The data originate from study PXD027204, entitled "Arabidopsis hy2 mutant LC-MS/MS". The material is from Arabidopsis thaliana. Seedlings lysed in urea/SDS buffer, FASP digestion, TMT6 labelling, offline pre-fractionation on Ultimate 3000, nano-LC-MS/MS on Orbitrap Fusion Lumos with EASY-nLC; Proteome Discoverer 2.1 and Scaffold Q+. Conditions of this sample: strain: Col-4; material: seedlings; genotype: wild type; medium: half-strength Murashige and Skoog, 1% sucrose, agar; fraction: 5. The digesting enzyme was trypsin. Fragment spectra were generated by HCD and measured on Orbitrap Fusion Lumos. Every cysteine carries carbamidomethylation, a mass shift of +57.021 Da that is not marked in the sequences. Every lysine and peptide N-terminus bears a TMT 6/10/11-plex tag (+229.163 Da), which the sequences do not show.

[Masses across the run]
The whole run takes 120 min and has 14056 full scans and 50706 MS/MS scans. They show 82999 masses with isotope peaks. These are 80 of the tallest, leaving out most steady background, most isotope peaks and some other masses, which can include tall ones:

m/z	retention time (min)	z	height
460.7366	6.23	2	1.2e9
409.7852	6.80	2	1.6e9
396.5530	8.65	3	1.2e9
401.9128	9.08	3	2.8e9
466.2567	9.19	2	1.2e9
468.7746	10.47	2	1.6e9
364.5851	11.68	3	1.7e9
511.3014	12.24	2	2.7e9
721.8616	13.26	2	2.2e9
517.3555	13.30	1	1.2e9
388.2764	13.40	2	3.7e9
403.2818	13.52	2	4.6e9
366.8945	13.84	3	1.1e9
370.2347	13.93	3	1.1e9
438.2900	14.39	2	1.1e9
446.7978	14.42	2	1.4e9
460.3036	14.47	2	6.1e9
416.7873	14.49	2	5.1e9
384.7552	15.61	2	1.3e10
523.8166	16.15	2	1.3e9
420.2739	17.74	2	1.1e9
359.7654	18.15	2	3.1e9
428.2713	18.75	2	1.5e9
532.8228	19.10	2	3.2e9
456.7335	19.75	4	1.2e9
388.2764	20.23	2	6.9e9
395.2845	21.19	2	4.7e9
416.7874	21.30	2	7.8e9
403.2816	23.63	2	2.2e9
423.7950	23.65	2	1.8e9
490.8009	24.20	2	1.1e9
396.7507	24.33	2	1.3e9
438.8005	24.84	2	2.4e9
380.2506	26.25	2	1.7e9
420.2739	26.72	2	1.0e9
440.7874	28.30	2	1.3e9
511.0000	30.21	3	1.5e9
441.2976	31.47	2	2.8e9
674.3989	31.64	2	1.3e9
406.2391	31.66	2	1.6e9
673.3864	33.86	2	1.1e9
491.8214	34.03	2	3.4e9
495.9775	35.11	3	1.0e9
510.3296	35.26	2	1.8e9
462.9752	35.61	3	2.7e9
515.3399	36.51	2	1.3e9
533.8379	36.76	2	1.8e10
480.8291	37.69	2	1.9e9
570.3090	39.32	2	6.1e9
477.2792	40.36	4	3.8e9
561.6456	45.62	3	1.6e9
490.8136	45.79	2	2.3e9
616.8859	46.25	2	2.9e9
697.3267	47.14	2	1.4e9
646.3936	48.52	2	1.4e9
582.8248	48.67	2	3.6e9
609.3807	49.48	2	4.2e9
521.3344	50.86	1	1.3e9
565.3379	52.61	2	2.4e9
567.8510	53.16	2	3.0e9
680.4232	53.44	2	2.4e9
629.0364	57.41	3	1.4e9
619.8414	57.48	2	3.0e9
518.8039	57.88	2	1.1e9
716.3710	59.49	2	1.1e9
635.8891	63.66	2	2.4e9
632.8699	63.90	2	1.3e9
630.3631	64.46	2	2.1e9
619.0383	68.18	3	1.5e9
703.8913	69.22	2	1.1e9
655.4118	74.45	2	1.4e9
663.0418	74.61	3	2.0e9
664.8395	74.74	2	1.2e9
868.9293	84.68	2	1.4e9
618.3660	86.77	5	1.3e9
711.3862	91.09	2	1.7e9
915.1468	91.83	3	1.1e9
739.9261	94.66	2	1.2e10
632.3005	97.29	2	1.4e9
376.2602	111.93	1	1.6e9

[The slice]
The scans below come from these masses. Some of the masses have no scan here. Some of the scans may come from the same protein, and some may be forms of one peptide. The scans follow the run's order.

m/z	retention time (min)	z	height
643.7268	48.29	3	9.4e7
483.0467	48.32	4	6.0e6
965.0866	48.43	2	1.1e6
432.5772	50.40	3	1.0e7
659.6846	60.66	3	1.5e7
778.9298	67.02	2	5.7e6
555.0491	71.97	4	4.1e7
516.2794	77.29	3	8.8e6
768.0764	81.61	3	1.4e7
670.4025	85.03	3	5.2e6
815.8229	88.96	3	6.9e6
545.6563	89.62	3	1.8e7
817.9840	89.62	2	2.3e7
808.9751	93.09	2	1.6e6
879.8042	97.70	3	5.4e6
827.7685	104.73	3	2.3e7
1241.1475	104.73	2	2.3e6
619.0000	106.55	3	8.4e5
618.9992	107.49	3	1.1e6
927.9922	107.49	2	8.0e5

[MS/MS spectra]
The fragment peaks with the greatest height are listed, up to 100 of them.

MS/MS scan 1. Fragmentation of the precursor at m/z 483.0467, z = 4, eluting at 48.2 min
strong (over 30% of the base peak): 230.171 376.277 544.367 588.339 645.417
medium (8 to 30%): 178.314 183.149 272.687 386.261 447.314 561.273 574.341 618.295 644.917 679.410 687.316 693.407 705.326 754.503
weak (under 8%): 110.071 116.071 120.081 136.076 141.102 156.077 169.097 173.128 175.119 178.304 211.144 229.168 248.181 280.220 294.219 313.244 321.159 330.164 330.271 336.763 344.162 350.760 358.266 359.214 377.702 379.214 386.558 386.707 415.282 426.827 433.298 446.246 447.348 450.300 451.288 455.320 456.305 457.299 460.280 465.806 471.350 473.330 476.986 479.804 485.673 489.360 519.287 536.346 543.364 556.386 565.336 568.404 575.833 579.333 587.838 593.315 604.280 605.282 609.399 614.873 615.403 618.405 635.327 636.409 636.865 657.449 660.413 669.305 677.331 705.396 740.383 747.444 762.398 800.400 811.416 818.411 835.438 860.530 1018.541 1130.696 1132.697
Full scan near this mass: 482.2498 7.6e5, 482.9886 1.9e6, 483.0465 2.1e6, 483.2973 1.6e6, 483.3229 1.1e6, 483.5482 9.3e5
Peak annotations: y1 +K (376.277); y2 +A (447.314); y3 +P (544.367); y3^2+ (272.687); y4 +L (657.449); y5 +P (754.503); y6^2+ +K (556.386); b1 +E (359.214); b2 +S (446.246); b3 +D (561.273); b4 +G (618.295); b5 +S (705.326); b6 +L (818.411); b7^2+ +K (588.339); b8^2+ +P (636.865); b9^2+ +L (693.407); y1-H2O (358.266); b5-H2O (687.316); b6-H2O (800.400); b7-H2O^2+ (579.333); a5 (677.331); int. PA-CO (141.102); int. PA (169.097); int. PL-CO (183.149); int. PL (211.144); int. KP (455.320); int. LK (471.350); int. LKP (568.404); int. GSLK (615.403); whole tag (230.171)
First choice: ESDGSLKPLPAK
Conf.: near certain, 99%
Protein: Alanine--tRNA ligase (ALATS, P36428)

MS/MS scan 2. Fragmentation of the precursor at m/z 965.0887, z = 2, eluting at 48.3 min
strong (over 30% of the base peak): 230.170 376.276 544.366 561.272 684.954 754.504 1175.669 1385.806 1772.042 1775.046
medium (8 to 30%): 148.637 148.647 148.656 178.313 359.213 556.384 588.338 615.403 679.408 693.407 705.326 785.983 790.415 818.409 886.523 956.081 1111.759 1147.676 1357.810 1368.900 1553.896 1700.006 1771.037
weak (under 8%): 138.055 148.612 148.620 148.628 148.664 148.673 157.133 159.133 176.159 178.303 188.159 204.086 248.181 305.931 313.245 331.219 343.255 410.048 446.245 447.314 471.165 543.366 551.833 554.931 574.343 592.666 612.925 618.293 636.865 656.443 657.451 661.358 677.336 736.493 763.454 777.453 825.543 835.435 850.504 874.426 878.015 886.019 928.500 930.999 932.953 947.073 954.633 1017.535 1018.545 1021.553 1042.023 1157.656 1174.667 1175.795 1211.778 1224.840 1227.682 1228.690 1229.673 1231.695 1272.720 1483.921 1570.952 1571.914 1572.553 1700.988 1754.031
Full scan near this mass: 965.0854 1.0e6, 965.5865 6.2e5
Same neutral mass as scan 1, in a different charge state and at about the same time. Recurring here: scan 1's b8^2+, b9^2+, y1, y2, y3, y4, y5 and y6^2+.
Peak annotations: y1 +K (376.276); y2 +A (447.314); y3 +P (544.366); y4 +L (657.451); y5 +P (754.504); y6 +K (1111.759); y6^2+ (556.384); y7 +L (1224.840); y7^2+ (612.925); y8^2+ +S (656.443); y9 +G (1368.900); y9^2+ (684.954); y10 +D (1483.921); y11 +S (1570.952); y11^2+ (785.983); b1 +E (359.213); b2 +S (446.245); b3 +D (561.272); b4 +G (618.293); b5 +S (705.326); b6 +L (818.409); b7 +K (1175.669); b7^2+ (588.338); b8 +P (1272.720); b8^2+ (636.865); b9 +L (1385.806); b9^2+ (693.407); b11 +PA (1553.896); b11^2+ (777.453); b7-H2O (1157.656); a1 (331.219); a5 (677.336); a6 (790.415); a7 (1147.676); a9 (1357.810); precursor-H2O^2+ (956.081); int. GSLK (615.403); whole tag (230.170)
First choice: ESDGSLKPLPAK
Conf.: near certain, 99%
Protein: Alanine--tRNA ligase (ALATS, P36428)

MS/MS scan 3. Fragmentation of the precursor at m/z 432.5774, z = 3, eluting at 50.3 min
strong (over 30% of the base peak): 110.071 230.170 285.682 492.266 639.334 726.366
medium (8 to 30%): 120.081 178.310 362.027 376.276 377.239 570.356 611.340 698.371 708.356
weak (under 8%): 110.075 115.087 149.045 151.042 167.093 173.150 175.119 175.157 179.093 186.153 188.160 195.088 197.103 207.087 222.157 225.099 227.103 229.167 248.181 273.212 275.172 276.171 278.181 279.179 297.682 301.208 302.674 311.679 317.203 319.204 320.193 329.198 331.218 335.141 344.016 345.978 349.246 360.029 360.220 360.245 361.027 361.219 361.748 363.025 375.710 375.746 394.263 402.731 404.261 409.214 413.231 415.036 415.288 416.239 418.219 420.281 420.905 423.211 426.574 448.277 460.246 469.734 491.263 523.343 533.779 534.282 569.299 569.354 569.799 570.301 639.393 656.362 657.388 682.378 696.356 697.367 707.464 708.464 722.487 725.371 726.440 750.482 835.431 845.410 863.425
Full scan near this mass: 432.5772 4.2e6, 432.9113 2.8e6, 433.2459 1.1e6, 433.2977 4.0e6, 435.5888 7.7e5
Peak annotations: y1 +K (376.276); y3 +HG (570.356); y3^2+ (285.682); y4 +S (657.388); y4^2+ (329.198); y5^2+ +F (402.731); y6^2+ +D (460.246); b1 +F (377.239); b2 +D (492.266); b3 +F (639.334); b4 +S (726.366); b5 +H (863.425); y2-H2O (415.288); y4-H2O^2+ (320.193); b4-H2O (708.356); b5-H2O (845.410); b5-H2O^2+ (423.211); a1 (349.246); a3 (611.340); a4 (698.371); a5 (835.431); precursor-H2O^3+ (426.574); int. HG-CO (167.093); int. HG (195.088); int. SH-CO (197.103); int. SH-H2O (207.087); int. SH (225.099); imm. H (110.071); imm. F (120.081); whole tag (230.170)
First choice: FDFSHGK
Conf.: near certain, 98%
Protein: Alanine--tRNA ligase (ALATS, P36428)

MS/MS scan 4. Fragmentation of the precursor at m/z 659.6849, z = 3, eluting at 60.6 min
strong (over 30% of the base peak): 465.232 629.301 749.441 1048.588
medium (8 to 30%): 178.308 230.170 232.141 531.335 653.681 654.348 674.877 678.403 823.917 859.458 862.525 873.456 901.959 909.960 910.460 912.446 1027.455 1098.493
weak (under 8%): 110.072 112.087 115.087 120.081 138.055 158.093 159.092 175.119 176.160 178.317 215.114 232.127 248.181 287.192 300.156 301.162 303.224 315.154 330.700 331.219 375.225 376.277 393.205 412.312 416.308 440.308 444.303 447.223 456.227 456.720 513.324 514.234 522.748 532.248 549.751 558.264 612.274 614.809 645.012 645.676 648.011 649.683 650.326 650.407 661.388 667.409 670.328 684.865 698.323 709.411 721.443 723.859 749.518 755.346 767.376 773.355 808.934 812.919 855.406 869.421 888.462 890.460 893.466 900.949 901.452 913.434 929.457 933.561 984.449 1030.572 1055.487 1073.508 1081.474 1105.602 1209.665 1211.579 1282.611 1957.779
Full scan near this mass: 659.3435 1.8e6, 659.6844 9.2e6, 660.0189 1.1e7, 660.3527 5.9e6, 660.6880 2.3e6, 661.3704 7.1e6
Peak annotations: y1 +R (175.119); y2 +G (232.141); y5 +GNE (532.248); y6 +P (629.301); y6^2+ (315.154); y7^2+ +R (393.205); y9 +GS (929.457); y9^2+ (465.232); y10^2+ +D (522.748); y11^2+ +A (558.264); y12^2+ +I (614.809); y13^2+ +A (650.326); y14^2+ +F (723.859); y15^2+ +S (767.376); y16^2+ +L (823.917); b1 +T (331.219); b2 +L (444.303); b3 +S (531.335); b4 +F (678.403); b5 +A (749.441); b6 +I (862.525); b7 +A (933.561); b8 +D (1048.588); b9 +G (1105.602); b11^2+ +SR (674.877); b14^2+ +PGN (808.934); b15^2+ +E (873.456); b16^2+ +G (901.959); y1-NH3 (158.093); y2-NH3 (215.114); y5-H2O (514.234); y6-NH3 (612.274); y8-NH3 (855.406); y9-H2O^2+ (456.227); y9-NH3^2+ (456.720); y10-NH3 (1027.455); y11-NH3 (1098.493); y11-NH3^2+ (549.751); y12-NH3 (1211.579); y13-NH3 (1282.611); b3-H2O (513.324); b8-H2O (1030.572); a1 (303.224); a2 (416.308); a4 (650.407); a5 (721.443); precursor-H2O^3+ (653.681); int. IAD (300.156); int. GSR (301.162); imm. R-NH3 (112.087); imm. F (120.081); whole tag (230.170)
First choice: TLSFAIADGSRPGNEGR
Conf.: near certain, 99%
Protein: Alanine--tRNA ligase (ALATS, P36428)

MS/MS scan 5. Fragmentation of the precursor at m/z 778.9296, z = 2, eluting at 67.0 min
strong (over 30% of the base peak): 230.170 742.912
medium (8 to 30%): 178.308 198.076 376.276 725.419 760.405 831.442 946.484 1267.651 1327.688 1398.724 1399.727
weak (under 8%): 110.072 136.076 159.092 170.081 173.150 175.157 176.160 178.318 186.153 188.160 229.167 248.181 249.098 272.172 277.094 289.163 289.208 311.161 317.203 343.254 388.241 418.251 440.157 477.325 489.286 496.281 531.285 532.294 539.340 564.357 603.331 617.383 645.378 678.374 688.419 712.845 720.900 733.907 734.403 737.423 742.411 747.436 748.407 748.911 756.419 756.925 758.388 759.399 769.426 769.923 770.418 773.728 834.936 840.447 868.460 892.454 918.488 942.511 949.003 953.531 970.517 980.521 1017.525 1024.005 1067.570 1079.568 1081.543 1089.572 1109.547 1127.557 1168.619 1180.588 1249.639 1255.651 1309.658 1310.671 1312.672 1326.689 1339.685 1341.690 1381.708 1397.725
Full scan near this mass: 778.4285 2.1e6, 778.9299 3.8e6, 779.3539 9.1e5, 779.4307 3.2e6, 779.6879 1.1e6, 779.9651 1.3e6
Peak annotations: y1 +K (376.276); y4 +DSF (725.419); y5 +D (840.447); y10 (1255.651); b7 (831.442); b8 +D (946.484); b10 +SF (1180.588); y8-H2O (1081.543); a8 (918.488); precursor-H2O^2+ (769.426); precursor-NH3^2+ (769.923); precursor-NH3^2+ isotope (770.418)
First choice: AGVSATDDSFK with an M+1 precursor
Conf.: long shot, 30%
Could also be: something else (likely, 70%)
Protein: Alanine--tRNA ligase (ALATS, P36428), if the peptide is right

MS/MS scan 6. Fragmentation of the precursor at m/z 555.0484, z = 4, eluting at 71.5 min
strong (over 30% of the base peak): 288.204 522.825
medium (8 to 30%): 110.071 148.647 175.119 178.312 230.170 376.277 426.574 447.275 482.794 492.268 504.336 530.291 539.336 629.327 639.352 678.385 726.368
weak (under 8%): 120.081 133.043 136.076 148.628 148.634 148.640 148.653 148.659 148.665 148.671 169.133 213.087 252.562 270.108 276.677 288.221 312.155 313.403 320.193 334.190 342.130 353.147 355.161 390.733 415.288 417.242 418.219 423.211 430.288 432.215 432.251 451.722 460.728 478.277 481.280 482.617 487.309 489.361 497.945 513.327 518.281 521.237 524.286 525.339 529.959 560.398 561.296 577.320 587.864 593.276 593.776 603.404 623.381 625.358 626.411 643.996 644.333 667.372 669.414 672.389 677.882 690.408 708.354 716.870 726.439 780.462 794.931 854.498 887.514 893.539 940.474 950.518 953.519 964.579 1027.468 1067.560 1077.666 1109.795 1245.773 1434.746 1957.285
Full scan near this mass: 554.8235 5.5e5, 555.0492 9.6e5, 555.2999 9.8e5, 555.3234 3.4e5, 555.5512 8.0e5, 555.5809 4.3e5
Peak annotations: y1 +R (175.119); y2 +L (288.204); y5 +PED (629.327); y8 +PVD (940.474); y10^2+ +GK (677.882); y11^3+ +H (497.945); b2 +FD (492.268); b4 +FS (726.368); b5^2+ +H (432.215); b6^2+ +G (460.728); b7^2+ +K (639.352); b7^3+ (426.574); b10^2+ +PVD (794.931); b10^3+ (530.291); b13^3+ +PED (643.996); b4-H2O (708.354); b5-H2O^2+ (423.211); b6-H2O^2+ (451.722); int. PVD (312.155); int. DPE (342.130); int. KPVD (669.414); imm. H (110.071); imm. F (120.081); whole tag (230.170); b13^3+ isotope (644.333); y10^2+ isotope (678.385)
First choice: FDFSHGKPVDPEDLR
Conf.: near certain, 98%
Protein: Alanine--tRNA ligase (ALATS, P36428)

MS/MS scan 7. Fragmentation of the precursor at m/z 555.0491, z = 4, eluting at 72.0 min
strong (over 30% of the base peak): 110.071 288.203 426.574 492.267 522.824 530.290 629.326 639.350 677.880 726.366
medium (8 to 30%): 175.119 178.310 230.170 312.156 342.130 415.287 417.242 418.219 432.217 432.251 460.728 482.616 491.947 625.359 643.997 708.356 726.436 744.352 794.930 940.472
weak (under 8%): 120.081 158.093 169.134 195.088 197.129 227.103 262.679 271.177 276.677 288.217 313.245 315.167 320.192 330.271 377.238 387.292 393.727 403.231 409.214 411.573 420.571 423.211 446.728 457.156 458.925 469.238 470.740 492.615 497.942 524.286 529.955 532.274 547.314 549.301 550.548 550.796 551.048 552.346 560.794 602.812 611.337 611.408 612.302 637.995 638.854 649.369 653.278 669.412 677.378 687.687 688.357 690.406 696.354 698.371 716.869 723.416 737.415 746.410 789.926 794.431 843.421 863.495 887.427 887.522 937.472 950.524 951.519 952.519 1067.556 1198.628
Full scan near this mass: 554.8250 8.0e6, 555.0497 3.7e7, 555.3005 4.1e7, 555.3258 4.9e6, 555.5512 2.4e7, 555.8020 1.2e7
The same precursor as scan 6. The peaks in common include that scan's b10^3+, b13^3+, y1, y2, y5, y8, y10^2+ and y11^3+.
Peak annotations: y1 +R (175.119); y2 +L (288.203); y3 +D (403.231); y4 +E (532.274); y5 +P (629.326); y5^2+ (315.167); y6 +D (744.352); y7 +V (843.421); y8 +P (940.472); y8^2+ (470.740); y9^2+ +K (649.369); y10^2+ +G (677.880); y11^2+ +H (746.410); y11^3+ (497.942); y12^2+ +S (789.926); b1 +F (377.238); b2 +D (492.267); b4 +FS (726.366); b5^2+ +H (432.217); b6^2+ +G (460.728); b7^2+ +K (639.350); b7^3+ (426.574); b8^3+ +P (458.925); b9^2+ +V (737.415); b9^3+ (491.947); b10^2+ +D (794.930); b10^3+ (530.290); b13^3+ +PED (643.997); y1-NH3 (158.093); y2-NH3 (271.177); y5-NH3 (612.302); b4-H2O (708.356); b5-H2O^2+ (423.211); a3 (611.337); a4 (698.371); precursor-H2O^4+ (550.548); precursor-NH3^4+ (550.796); int. PV-CO (169.134); int. HG (195.088); int. PV (197.129); int. PE (227.103); int. PVD (312.156); int. DPE (342.130); int. GK-CO (387.292); int. GK (415.287); int. DPED (457.156); int. HGK (552.346); int. GKPV (611.408); int. PVDPED (653.278); int. KPVD (669.412); imm. H (110.071); imm. F (120.081); whole tag (230.170); precursor-NH3^4+ isotope (551.048)
First choice: FDFSHGKPVDPEDLR
Conf.: near certain, 99%
Protein: Alanine--tRNA ligase (ALATS, P36428)

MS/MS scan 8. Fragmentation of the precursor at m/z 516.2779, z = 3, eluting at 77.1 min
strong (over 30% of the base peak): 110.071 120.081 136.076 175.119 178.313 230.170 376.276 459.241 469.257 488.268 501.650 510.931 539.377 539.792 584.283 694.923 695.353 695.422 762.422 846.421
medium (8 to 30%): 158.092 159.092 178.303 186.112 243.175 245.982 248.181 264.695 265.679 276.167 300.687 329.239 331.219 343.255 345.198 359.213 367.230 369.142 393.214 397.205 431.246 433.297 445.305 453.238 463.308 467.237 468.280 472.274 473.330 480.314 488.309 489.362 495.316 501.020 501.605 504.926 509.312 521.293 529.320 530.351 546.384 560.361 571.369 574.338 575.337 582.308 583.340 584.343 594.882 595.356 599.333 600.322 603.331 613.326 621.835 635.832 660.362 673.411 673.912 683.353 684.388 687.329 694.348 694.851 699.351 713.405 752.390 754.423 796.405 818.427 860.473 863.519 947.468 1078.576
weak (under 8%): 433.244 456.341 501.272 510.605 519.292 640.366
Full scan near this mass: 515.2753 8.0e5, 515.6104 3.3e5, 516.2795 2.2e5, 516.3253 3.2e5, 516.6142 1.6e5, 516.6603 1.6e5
Peak annotations: y1 +R (175.119); y3 +FF (469.257); y4 +D (584.283); y5 +V (683.353); y6 +Y (846.421); y7 +T (947.468); b1 +V (329.239); b2^2+ +R (243.175); b3^2+ +D (300.687); b7 (1078.576); b7^2+ (539.792); b8^2+ +F (613.326); y1-NH3 (158.092); b3-NH3 (583.340); b4-NH3 (684.388); precursor-NH3^3+ (510.605); imm. F (120.081); imm. Y (136.076); whole tag (230.170)
First choice: VRDTYVDFFR
Conf.: near certain, 99%
Protein: Alanine--tRNA ligase (ALATS, P36428)

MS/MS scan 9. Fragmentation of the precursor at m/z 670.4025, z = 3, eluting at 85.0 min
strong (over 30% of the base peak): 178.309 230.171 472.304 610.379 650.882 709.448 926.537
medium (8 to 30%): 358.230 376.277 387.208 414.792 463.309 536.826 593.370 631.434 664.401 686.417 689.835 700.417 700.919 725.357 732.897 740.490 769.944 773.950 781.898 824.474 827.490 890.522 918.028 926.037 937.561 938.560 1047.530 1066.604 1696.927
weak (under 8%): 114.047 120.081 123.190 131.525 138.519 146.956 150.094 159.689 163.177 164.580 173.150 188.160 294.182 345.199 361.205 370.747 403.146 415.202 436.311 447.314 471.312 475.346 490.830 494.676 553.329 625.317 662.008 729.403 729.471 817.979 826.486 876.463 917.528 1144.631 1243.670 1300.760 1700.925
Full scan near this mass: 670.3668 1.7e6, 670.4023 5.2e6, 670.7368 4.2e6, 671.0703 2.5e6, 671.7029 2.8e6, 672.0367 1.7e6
Peak annotations: y1 +K (376.277); y2 +S (463.309); y3 +F (610.379); y4 +V (709.448); y5 +D (824.474); y6 +L (937.561); y7 +E (1066.604); y9^2+ +KD (769.944); y10^2+ +I (826.486); b1 +Q (358.230); b2 +I (471.312); b3^2+ +K (414.792); b4^2+ +D (472.304); b5^2+ +E (536.826); b6^2+ +L (593.370); b7 +D (1300.760); b7^2+ (650.882); b8^2+ +V (700.417); b9^2+ +F (773.950); y10-NH3^2+ (817.979); precursor-H2O^3+ (664.401); imm. F (120.081); whole tag (230.171); b8^2+ isotope (700.919); y6 isotope (938.560)
First choice: QIKDELDVFSK
Conf.: near certain, 99%
Protein: Alanine--tRNA ligase (ALATS, P36428)

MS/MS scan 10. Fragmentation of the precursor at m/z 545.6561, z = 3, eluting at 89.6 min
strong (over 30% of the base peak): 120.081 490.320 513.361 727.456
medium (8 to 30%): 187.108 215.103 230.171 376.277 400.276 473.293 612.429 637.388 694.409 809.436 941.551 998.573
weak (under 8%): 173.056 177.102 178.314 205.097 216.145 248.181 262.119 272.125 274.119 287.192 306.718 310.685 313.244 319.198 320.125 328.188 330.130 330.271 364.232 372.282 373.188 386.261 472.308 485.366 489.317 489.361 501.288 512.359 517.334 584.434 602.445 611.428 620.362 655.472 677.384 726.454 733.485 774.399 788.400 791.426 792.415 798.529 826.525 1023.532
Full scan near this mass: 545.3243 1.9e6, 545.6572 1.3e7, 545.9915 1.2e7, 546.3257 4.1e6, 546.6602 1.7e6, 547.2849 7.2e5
Peak annotations: y1 +K (376.277); y2 +N (490.320); y3 +F (637.388); y3^2+ (319.198); y4 +G (694.409); y5 +D (809.436); y7 +DV (1023.532); b1 +G (287.192); b2 +L (400.276); b3 +L (513.361); b4 +V (612.429); b5 +D (727.456); b6 +V (826.525); b7 +D (941.551); b8 +G (998.573); y2-H2O (472.308); y2-NH3 (473.293); y3-NH3 (620.362); y3-NH3^2+ (310.685); y4-NH3 (677.384); y5-H2O (791.426); y5-NH3 (792.415); a2 (372.282); a3 (485.366); a4 (584.434); a6 (798.529); int. DG (173.056); int. GF-CO (177.102); int. VD-CO (187.108); int. GF (205.097); int. VD (215.103); int. FN (262.119); int. VDG (272.125); int. DGF (320.125); int. LVD (328.188); int. DVD (330.130); imm. F (120.081); whole tag (230.171)
First choice: GLLVDVDGFNK
Conf.: near certain, 99%
Protein: Alanine--tRNA ligase (ALATS, P36428)

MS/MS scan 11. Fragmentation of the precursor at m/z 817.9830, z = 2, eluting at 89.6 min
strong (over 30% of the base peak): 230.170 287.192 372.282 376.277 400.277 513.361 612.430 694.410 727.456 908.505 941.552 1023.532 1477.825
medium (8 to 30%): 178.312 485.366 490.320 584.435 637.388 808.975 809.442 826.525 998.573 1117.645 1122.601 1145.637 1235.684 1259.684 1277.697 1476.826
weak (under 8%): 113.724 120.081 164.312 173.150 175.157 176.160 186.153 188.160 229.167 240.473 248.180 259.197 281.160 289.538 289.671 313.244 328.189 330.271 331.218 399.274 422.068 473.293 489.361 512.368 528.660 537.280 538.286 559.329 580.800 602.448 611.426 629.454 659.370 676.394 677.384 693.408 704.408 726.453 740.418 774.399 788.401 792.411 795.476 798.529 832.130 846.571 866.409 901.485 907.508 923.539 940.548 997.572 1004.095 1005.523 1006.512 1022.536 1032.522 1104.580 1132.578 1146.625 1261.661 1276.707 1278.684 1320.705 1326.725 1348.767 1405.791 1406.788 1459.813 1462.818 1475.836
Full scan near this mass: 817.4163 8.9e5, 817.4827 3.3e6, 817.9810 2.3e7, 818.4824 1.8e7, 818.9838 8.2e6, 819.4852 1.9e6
Same neutral mass as scan 10, at another charge and at about the same time. The peaks in common include that scan's b7, b8, y1, y2, y3, y4, y5 and y7.
Peak annotations: y1 +K (376.277); y2 +N (490.320); y3 +F (637.388); y4 +G (694.410); y5 +D (809.442); y6 +V (908.505); y7 +D (1023.532); y8 +V (1122.601); y9 +L (1235.684); y10 +L (1348.767); b1 +G (287.192); b2 +L (400.277); b3 +L (513.361); b4 +V (612.430); b5 +D (727.456); b6 +V (826.525); b7 +D (941.552); b8 +G (998.573); b9 +F (1145.637); b10 +N (1259.684); y2-NH3 (473.293); y4-H2O (676.394); y4-NH3 (677.384); y5-NH3 (792.411); y7-H2O (1005.523); y7-NH3 (1006.512); b7-H2O (923.539); a1 (259.197); a2 (372.282); a3 (485.366); a4 (584.435); a6 (798.529); a9 (1117.645); precursor-H2O^2+ (808.975); int. LVD (328.189); imm. F (120.081); whole tag (230.170)
First choice: GLLVDVDGFNK
Conf.: near certain, 99%
Protein: Alanine--tRNA ligase (ALATS, P36428)

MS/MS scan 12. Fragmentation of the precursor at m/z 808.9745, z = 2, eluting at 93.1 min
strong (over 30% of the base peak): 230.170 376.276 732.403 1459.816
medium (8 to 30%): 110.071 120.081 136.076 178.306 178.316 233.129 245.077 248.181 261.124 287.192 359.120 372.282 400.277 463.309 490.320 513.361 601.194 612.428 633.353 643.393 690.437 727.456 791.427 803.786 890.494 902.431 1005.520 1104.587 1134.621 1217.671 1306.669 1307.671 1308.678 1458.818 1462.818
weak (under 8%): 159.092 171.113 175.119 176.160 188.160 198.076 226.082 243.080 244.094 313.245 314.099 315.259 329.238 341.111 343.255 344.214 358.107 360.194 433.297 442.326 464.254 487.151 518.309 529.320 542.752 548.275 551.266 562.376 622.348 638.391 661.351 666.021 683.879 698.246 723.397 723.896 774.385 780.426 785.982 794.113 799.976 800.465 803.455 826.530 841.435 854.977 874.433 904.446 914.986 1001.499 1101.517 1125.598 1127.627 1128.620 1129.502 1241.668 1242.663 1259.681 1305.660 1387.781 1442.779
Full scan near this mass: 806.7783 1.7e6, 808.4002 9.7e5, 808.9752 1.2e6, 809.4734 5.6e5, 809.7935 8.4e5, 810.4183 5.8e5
Against scan 10, the neutral mass is about 18.01 Da lighter. Shared peaks include that scan's b1, b2, b3, b4, b5, b6, y1 and y2. Moved by the same mass: that scan's y5 to 791.427, y7 to 1005.520.
Peak annotations: y1 +K (376.276); y2 +N (490.320); y5 +D[-18.0106]GF (791.427); y6 +V (890.494); y7 +D (1005.520); y8 +V (1104.587); y9 +L (1217.671); b1 +G (287.192); b2 +L (400.277); b3 +L (513.361); b4 +V (612.428); b5 +D (727.456); b6 +V (826.530); b9 +D[-18.0106]GF (1127.627); b10 +N (1241.668); a2 (372.282); precursor-H2O^2+ (799.976); precursor-NH3^2+ (800.465); imm. F (120.081); whole tag (230.170); b10 isotope (1242.663)
First choice: GLLVDVD[-18.0106]GFNK
Conf.: very likely, 85%
Could also be: something else (long shot, 15%)
Protein: Alanine--tRNA ligase (ALATS, P36428)

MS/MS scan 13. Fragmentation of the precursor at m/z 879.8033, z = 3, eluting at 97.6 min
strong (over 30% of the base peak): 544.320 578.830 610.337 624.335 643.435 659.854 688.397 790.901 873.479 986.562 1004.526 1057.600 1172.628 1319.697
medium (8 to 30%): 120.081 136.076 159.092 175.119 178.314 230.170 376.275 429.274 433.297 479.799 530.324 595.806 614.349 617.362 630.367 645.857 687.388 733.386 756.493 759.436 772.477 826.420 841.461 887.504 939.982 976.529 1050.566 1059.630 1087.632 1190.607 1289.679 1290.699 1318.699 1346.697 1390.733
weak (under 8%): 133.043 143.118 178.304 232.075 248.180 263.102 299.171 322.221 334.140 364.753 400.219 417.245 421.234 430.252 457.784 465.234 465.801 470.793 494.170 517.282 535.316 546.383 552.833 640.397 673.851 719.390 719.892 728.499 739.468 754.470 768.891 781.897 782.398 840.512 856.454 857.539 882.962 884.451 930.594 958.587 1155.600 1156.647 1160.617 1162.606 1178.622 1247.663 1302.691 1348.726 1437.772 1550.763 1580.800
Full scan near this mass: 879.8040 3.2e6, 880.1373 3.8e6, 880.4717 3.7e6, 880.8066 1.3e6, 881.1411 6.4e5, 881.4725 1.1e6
Peak annotations: y1 +R (175.119); y3 +LE (417.245); y4 +L (530.324); y5 +S (617.362); y6 +A (688.397); y7 +A (759.436); y8 +N (873.479); y9 +L (986.562); y10 +A (1057.600); y11 +D (1172.628); y12 +F (1319.697); y13 +A (1390.733); y14 +C (1550.763); b5 (756.493); b6 +T (857.539); b6^2+ (429.274); b7 +T (958.587); b7^2+ (479.799); b8 +E (1087.632); b8^2+ (544.320); b9 +C (1247.663); b9^2+ (624.335); b10 +A (1318.699); b10^2+ (659.854); b11^2+ +F (733.386); b12 +D (1580.800); b12^2+ (790.901); b13^2+ +A (826.420); b14^2+ +L (882.962); b15^2+ +N (939.982); y3-NH3 (400.219); y8-NH3 (856.454); y11-NH3 (1155.600); b4-NH3 (640.397); b5-NH3 (739.468); b6-NH3 (840.512); b7-H2O^2+ (470.793); b8-H2O^2+ (535.316); b12-H2O^2+ (781.897); a5 (728.499); a7 (930.594); a8 (1059.630); a10 (1290.699); int. CA (232.075); int. FD (263.102); int. ALN (299.171); int. AFD (334.140); int. CAFD (494.170); imm. F (120.081); imm. C(cam) (133.043); whole tag (230.170); b12-H2O^2+ isotope (782.398)
First choice: RVTAVTTECAFDALNAASLLER
Conf.: near certain, 99%
Protein: Alanine--tRNA ligase (ALATS, P36428)

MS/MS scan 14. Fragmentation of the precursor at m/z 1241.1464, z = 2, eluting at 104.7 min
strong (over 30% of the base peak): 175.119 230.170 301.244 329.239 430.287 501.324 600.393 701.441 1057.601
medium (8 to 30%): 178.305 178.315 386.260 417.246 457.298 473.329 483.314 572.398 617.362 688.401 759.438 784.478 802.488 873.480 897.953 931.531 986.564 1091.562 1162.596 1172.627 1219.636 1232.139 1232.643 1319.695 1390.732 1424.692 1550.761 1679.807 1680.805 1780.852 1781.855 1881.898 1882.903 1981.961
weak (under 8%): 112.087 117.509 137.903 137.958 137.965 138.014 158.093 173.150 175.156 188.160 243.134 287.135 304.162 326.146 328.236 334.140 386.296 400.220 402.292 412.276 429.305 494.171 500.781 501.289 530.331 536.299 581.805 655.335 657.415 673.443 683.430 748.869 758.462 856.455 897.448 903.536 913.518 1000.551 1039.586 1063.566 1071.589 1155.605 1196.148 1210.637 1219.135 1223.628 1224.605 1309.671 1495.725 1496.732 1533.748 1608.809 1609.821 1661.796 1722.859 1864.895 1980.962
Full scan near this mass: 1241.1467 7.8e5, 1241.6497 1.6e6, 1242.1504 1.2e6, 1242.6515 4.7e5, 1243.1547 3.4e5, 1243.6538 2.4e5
Compared with scan 13, this peptide measures about 156.11 Da lighter. Shared peaks include scan 13's y7, y8, y9, y10, y11, y12, y13 and y14. Moved by the same mass: that scan's b5 to 600.393 (b4 here), b6 to 701.441 (b5 here), b7 to 802.488 (b6 here), b8 to 931.531 (b7 here), b9 to 1091.562 (b8 here).
Peak annotations: y1 +R (175.119); y2 +E (304.162); y3 +L (417.246); y4 +L (530.331); y5 +S (617.362); y6 +A (688.401); y7 +A (759.438); y8 +N (873.480); y9 +L (986.564); y10 +A (1057.601); y11 +D (1172.627); y12 +F (1319.695); y13 +A (1390.732); y14 +C (1550.761); y15 +E (1679.807); y16 +T (1780.852); y17 +T (1881.898); y18 +V (1980.962); b1 +V (329.239); b2 +T (430.287); b3 +A (501.324); b4 +V (600.393); b5 +T (701.441); b6 +T (802.488); b7 +E (931.531); b8 +C (1091.562); b9 +A (1162.596); b10 +F (1309.671); b11 +D (1424.692); b12 +A (1495.725); b13 +L (1608.809); b14 +N (1722.859); y1-NH3 (158.093); y2-NH3 (287.135); y3-NH3 (400.220); y8-NH3 (856.455); y10-H2O (1039.586); y11-NH3 (1155.605); y14-NH3 (1533.748); y15-H2O (1661.796); b2-H2O (412.276); b3-H2O (483.314); b5-H2O (683.430); b6-H2O (784.478); b7-H2O (913.518); a1 (301.244); a2 (402.292); a3 (473.329); a4 (572.398); a5 (673.443); a7 (903.536); a8 (1063.566); precursor-H2O^2+ (1232.139); precursor-NH3^2+ (1232.643); int. LE (243.134); int. AFD (334.140); int. CAFD (494.171); imm. R-NH3 (112.087); whole tag (230.170); b12 isotope (1496.732); b13 isotope (1609.821); y15 isotope (1680.805); y16 isotope (1781.855); y17 isotope (1882.903); y18 isotope (1981.961)
First choice: VTAVTTECAFDALNAASLLER
Conf.: near certain, 99%
Protein: Alanine--tRNA ligase (ALATS, P36428)

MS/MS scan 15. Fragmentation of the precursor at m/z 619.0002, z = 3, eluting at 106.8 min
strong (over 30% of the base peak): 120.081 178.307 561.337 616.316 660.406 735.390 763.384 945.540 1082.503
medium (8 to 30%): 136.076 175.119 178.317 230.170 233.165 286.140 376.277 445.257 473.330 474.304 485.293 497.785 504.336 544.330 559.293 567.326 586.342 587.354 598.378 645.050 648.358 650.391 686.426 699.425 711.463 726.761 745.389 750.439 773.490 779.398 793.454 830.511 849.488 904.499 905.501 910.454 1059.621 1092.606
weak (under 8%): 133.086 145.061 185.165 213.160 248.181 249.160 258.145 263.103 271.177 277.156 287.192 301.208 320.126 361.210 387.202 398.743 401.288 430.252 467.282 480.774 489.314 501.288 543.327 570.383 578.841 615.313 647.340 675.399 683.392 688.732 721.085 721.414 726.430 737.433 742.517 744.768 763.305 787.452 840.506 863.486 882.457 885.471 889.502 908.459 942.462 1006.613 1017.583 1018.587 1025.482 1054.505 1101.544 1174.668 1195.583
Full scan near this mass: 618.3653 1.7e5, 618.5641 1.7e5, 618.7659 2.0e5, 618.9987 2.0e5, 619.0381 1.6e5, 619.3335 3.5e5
Peak annotations: y1 +R (175.119); y4 +SVI (474.304); y5 +S (561.337); y6 +V (660.406); y7 +L (773.490); y8 +G (830.511); y9 +N[+0.9840] (945.540); y10 +F (1092.606); b1 +A (301.208); b2 +E (430.252); b3 +E (559.293); b4 +G (616.316); b5 +F (763.384); b6 +F (910.454); b7 +N[+0.9840] (1025.482); b8 +G (1082.503); b9 +L (1195.583); y2-NH3 (271.177); y5-H2O (543.327); a5 (735.390); a6 (882.457); a8 (1054.505); int. LV-CO (185.165); int. LV (213.160); int. FN[+0.9840] (263.103); int. N[+0.9840]GL (286.140); int. FN[+0.9840]G (320.126); imm. F (120.081); whole tag (230.170)
First choice: AEEGFFN[+0.9840]GLVSSVIR
Conf.: near certain, 99%
Protein: Alanine--tRNA ligase (ALATS, P36428)

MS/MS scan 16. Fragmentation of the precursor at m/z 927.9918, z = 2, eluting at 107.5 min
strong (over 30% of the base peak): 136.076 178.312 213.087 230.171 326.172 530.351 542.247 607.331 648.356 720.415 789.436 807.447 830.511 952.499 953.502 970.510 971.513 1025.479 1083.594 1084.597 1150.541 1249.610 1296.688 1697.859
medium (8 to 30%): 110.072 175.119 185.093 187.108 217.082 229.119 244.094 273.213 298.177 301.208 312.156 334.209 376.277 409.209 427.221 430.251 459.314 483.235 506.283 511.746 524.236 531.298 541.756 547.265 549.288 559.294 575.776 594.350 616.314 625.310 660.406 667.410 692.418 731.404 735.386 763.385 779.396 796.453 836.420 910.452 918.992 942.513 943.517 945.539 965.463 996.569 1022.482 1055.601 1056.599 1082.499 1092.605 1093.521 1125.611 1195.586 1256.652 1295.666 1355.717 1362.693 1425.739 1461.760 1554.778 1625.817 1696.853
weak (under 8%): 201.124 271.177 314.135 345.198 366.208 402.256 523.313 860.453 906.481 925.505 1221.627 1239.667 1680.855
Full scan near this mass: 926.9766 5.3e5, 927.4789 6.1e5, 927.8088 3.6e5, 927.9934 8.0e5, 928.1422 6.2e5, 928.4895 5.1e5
Same neutral mass as scan 15, in a different charge state. The peaks in common include scan 15's b7, b8, b9, y1, y6, y8, y9 and y10.
Peak annotations: y1 +R (175.119); y6 (660.406); y8 +GL (830.511); y9 +N[+0.9840] (945.539); y10 +F (1092.605); y11 +F (1239.667); y12 +G (1296.688); y13 +E (1425.739); y14 +E (1554.778); b1 +A (301.208); b2 +E (430.251); b3 +E (559.294); b4 +G (616.314); b5 +F (763.385); b6 +F (910.452); b7 +N[+0.9840] (1025.479); b8 +G (1082.499); b9 +L (1195.586); y2-NH3 (271.177); a1 (273.213); a2 (402.256); a3 (531.298); a5 (735.386); precursor-H2O^2+ (918.992); whole tag (230.171)
First choice: AEEGFFN[+0.9840]GLVSSVIR
Conf.: near certain, 99%
Protein: Alanine--tRNA ligase (ALATS, P36428)

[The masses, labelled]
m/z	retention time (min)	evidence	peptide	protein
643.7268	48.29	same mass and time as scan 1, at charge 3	ESDGSLKPLPAK	ALATS
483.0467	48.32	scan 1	ESDGSLKPLPAK	ALATS
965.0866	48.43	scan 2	ESDGSLKPLPAK	ALATS
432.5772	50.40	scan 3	FDFSHGK	ALATS
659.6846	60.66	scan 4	TLSFAIADGSRPGNEGR	ALATS
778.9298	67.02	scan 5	AGVSATDDSFK with an M+1 precursor (only a guess)	ALATS, if the peptide is right
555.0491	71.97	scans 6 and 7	FDFSHGKPVDPEDLR	ALATS
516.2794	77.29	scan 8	VRDTYVDFFR	ALATS
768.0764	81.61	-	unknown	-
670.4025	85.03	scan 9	QIKDELDVFSK	ALATS
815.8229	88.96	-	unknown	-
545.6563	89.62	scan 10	GLLVDVDGFNK	ALATS
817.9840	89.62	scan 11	GLLVDVDGFNK	ALATS
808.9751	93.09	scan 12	GLLVDVD[-18.0106]GFNK	ALATS
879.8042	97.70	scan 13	RVTAVTTECAFDALNAASLLER	ALATS
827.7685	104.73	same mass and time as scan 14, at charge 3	VTAVTTECAFDALNAASLLER	ALATS
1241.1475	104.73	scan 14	VTAVTTECAFDALNAASLLER	ALATS
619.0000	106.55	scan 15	AEEGFFN[+0.9840]GLVSSVIR	ALATS
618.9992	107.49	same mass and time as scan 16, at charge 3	AEEGFFN[+0.9840]GLVSSVIR	ALATS
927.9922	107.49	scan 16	AEEGFFN[+0.9840]GLVSSVIR	ALATS

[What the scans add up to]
- Scans 1, 2, 3, 4, 6, 7, 8, 9, 10, 11, 12, 13, 14, 15 and 16: 10 peptides of Alanine--tRNA ligase (ALATS, P36428). These scans cover residues 64-73, 278-289, 357-373, 394-408, 485-495, 678-692, 701-711 and 793-814 of its 1003 residues. Scan 5 may belong here too.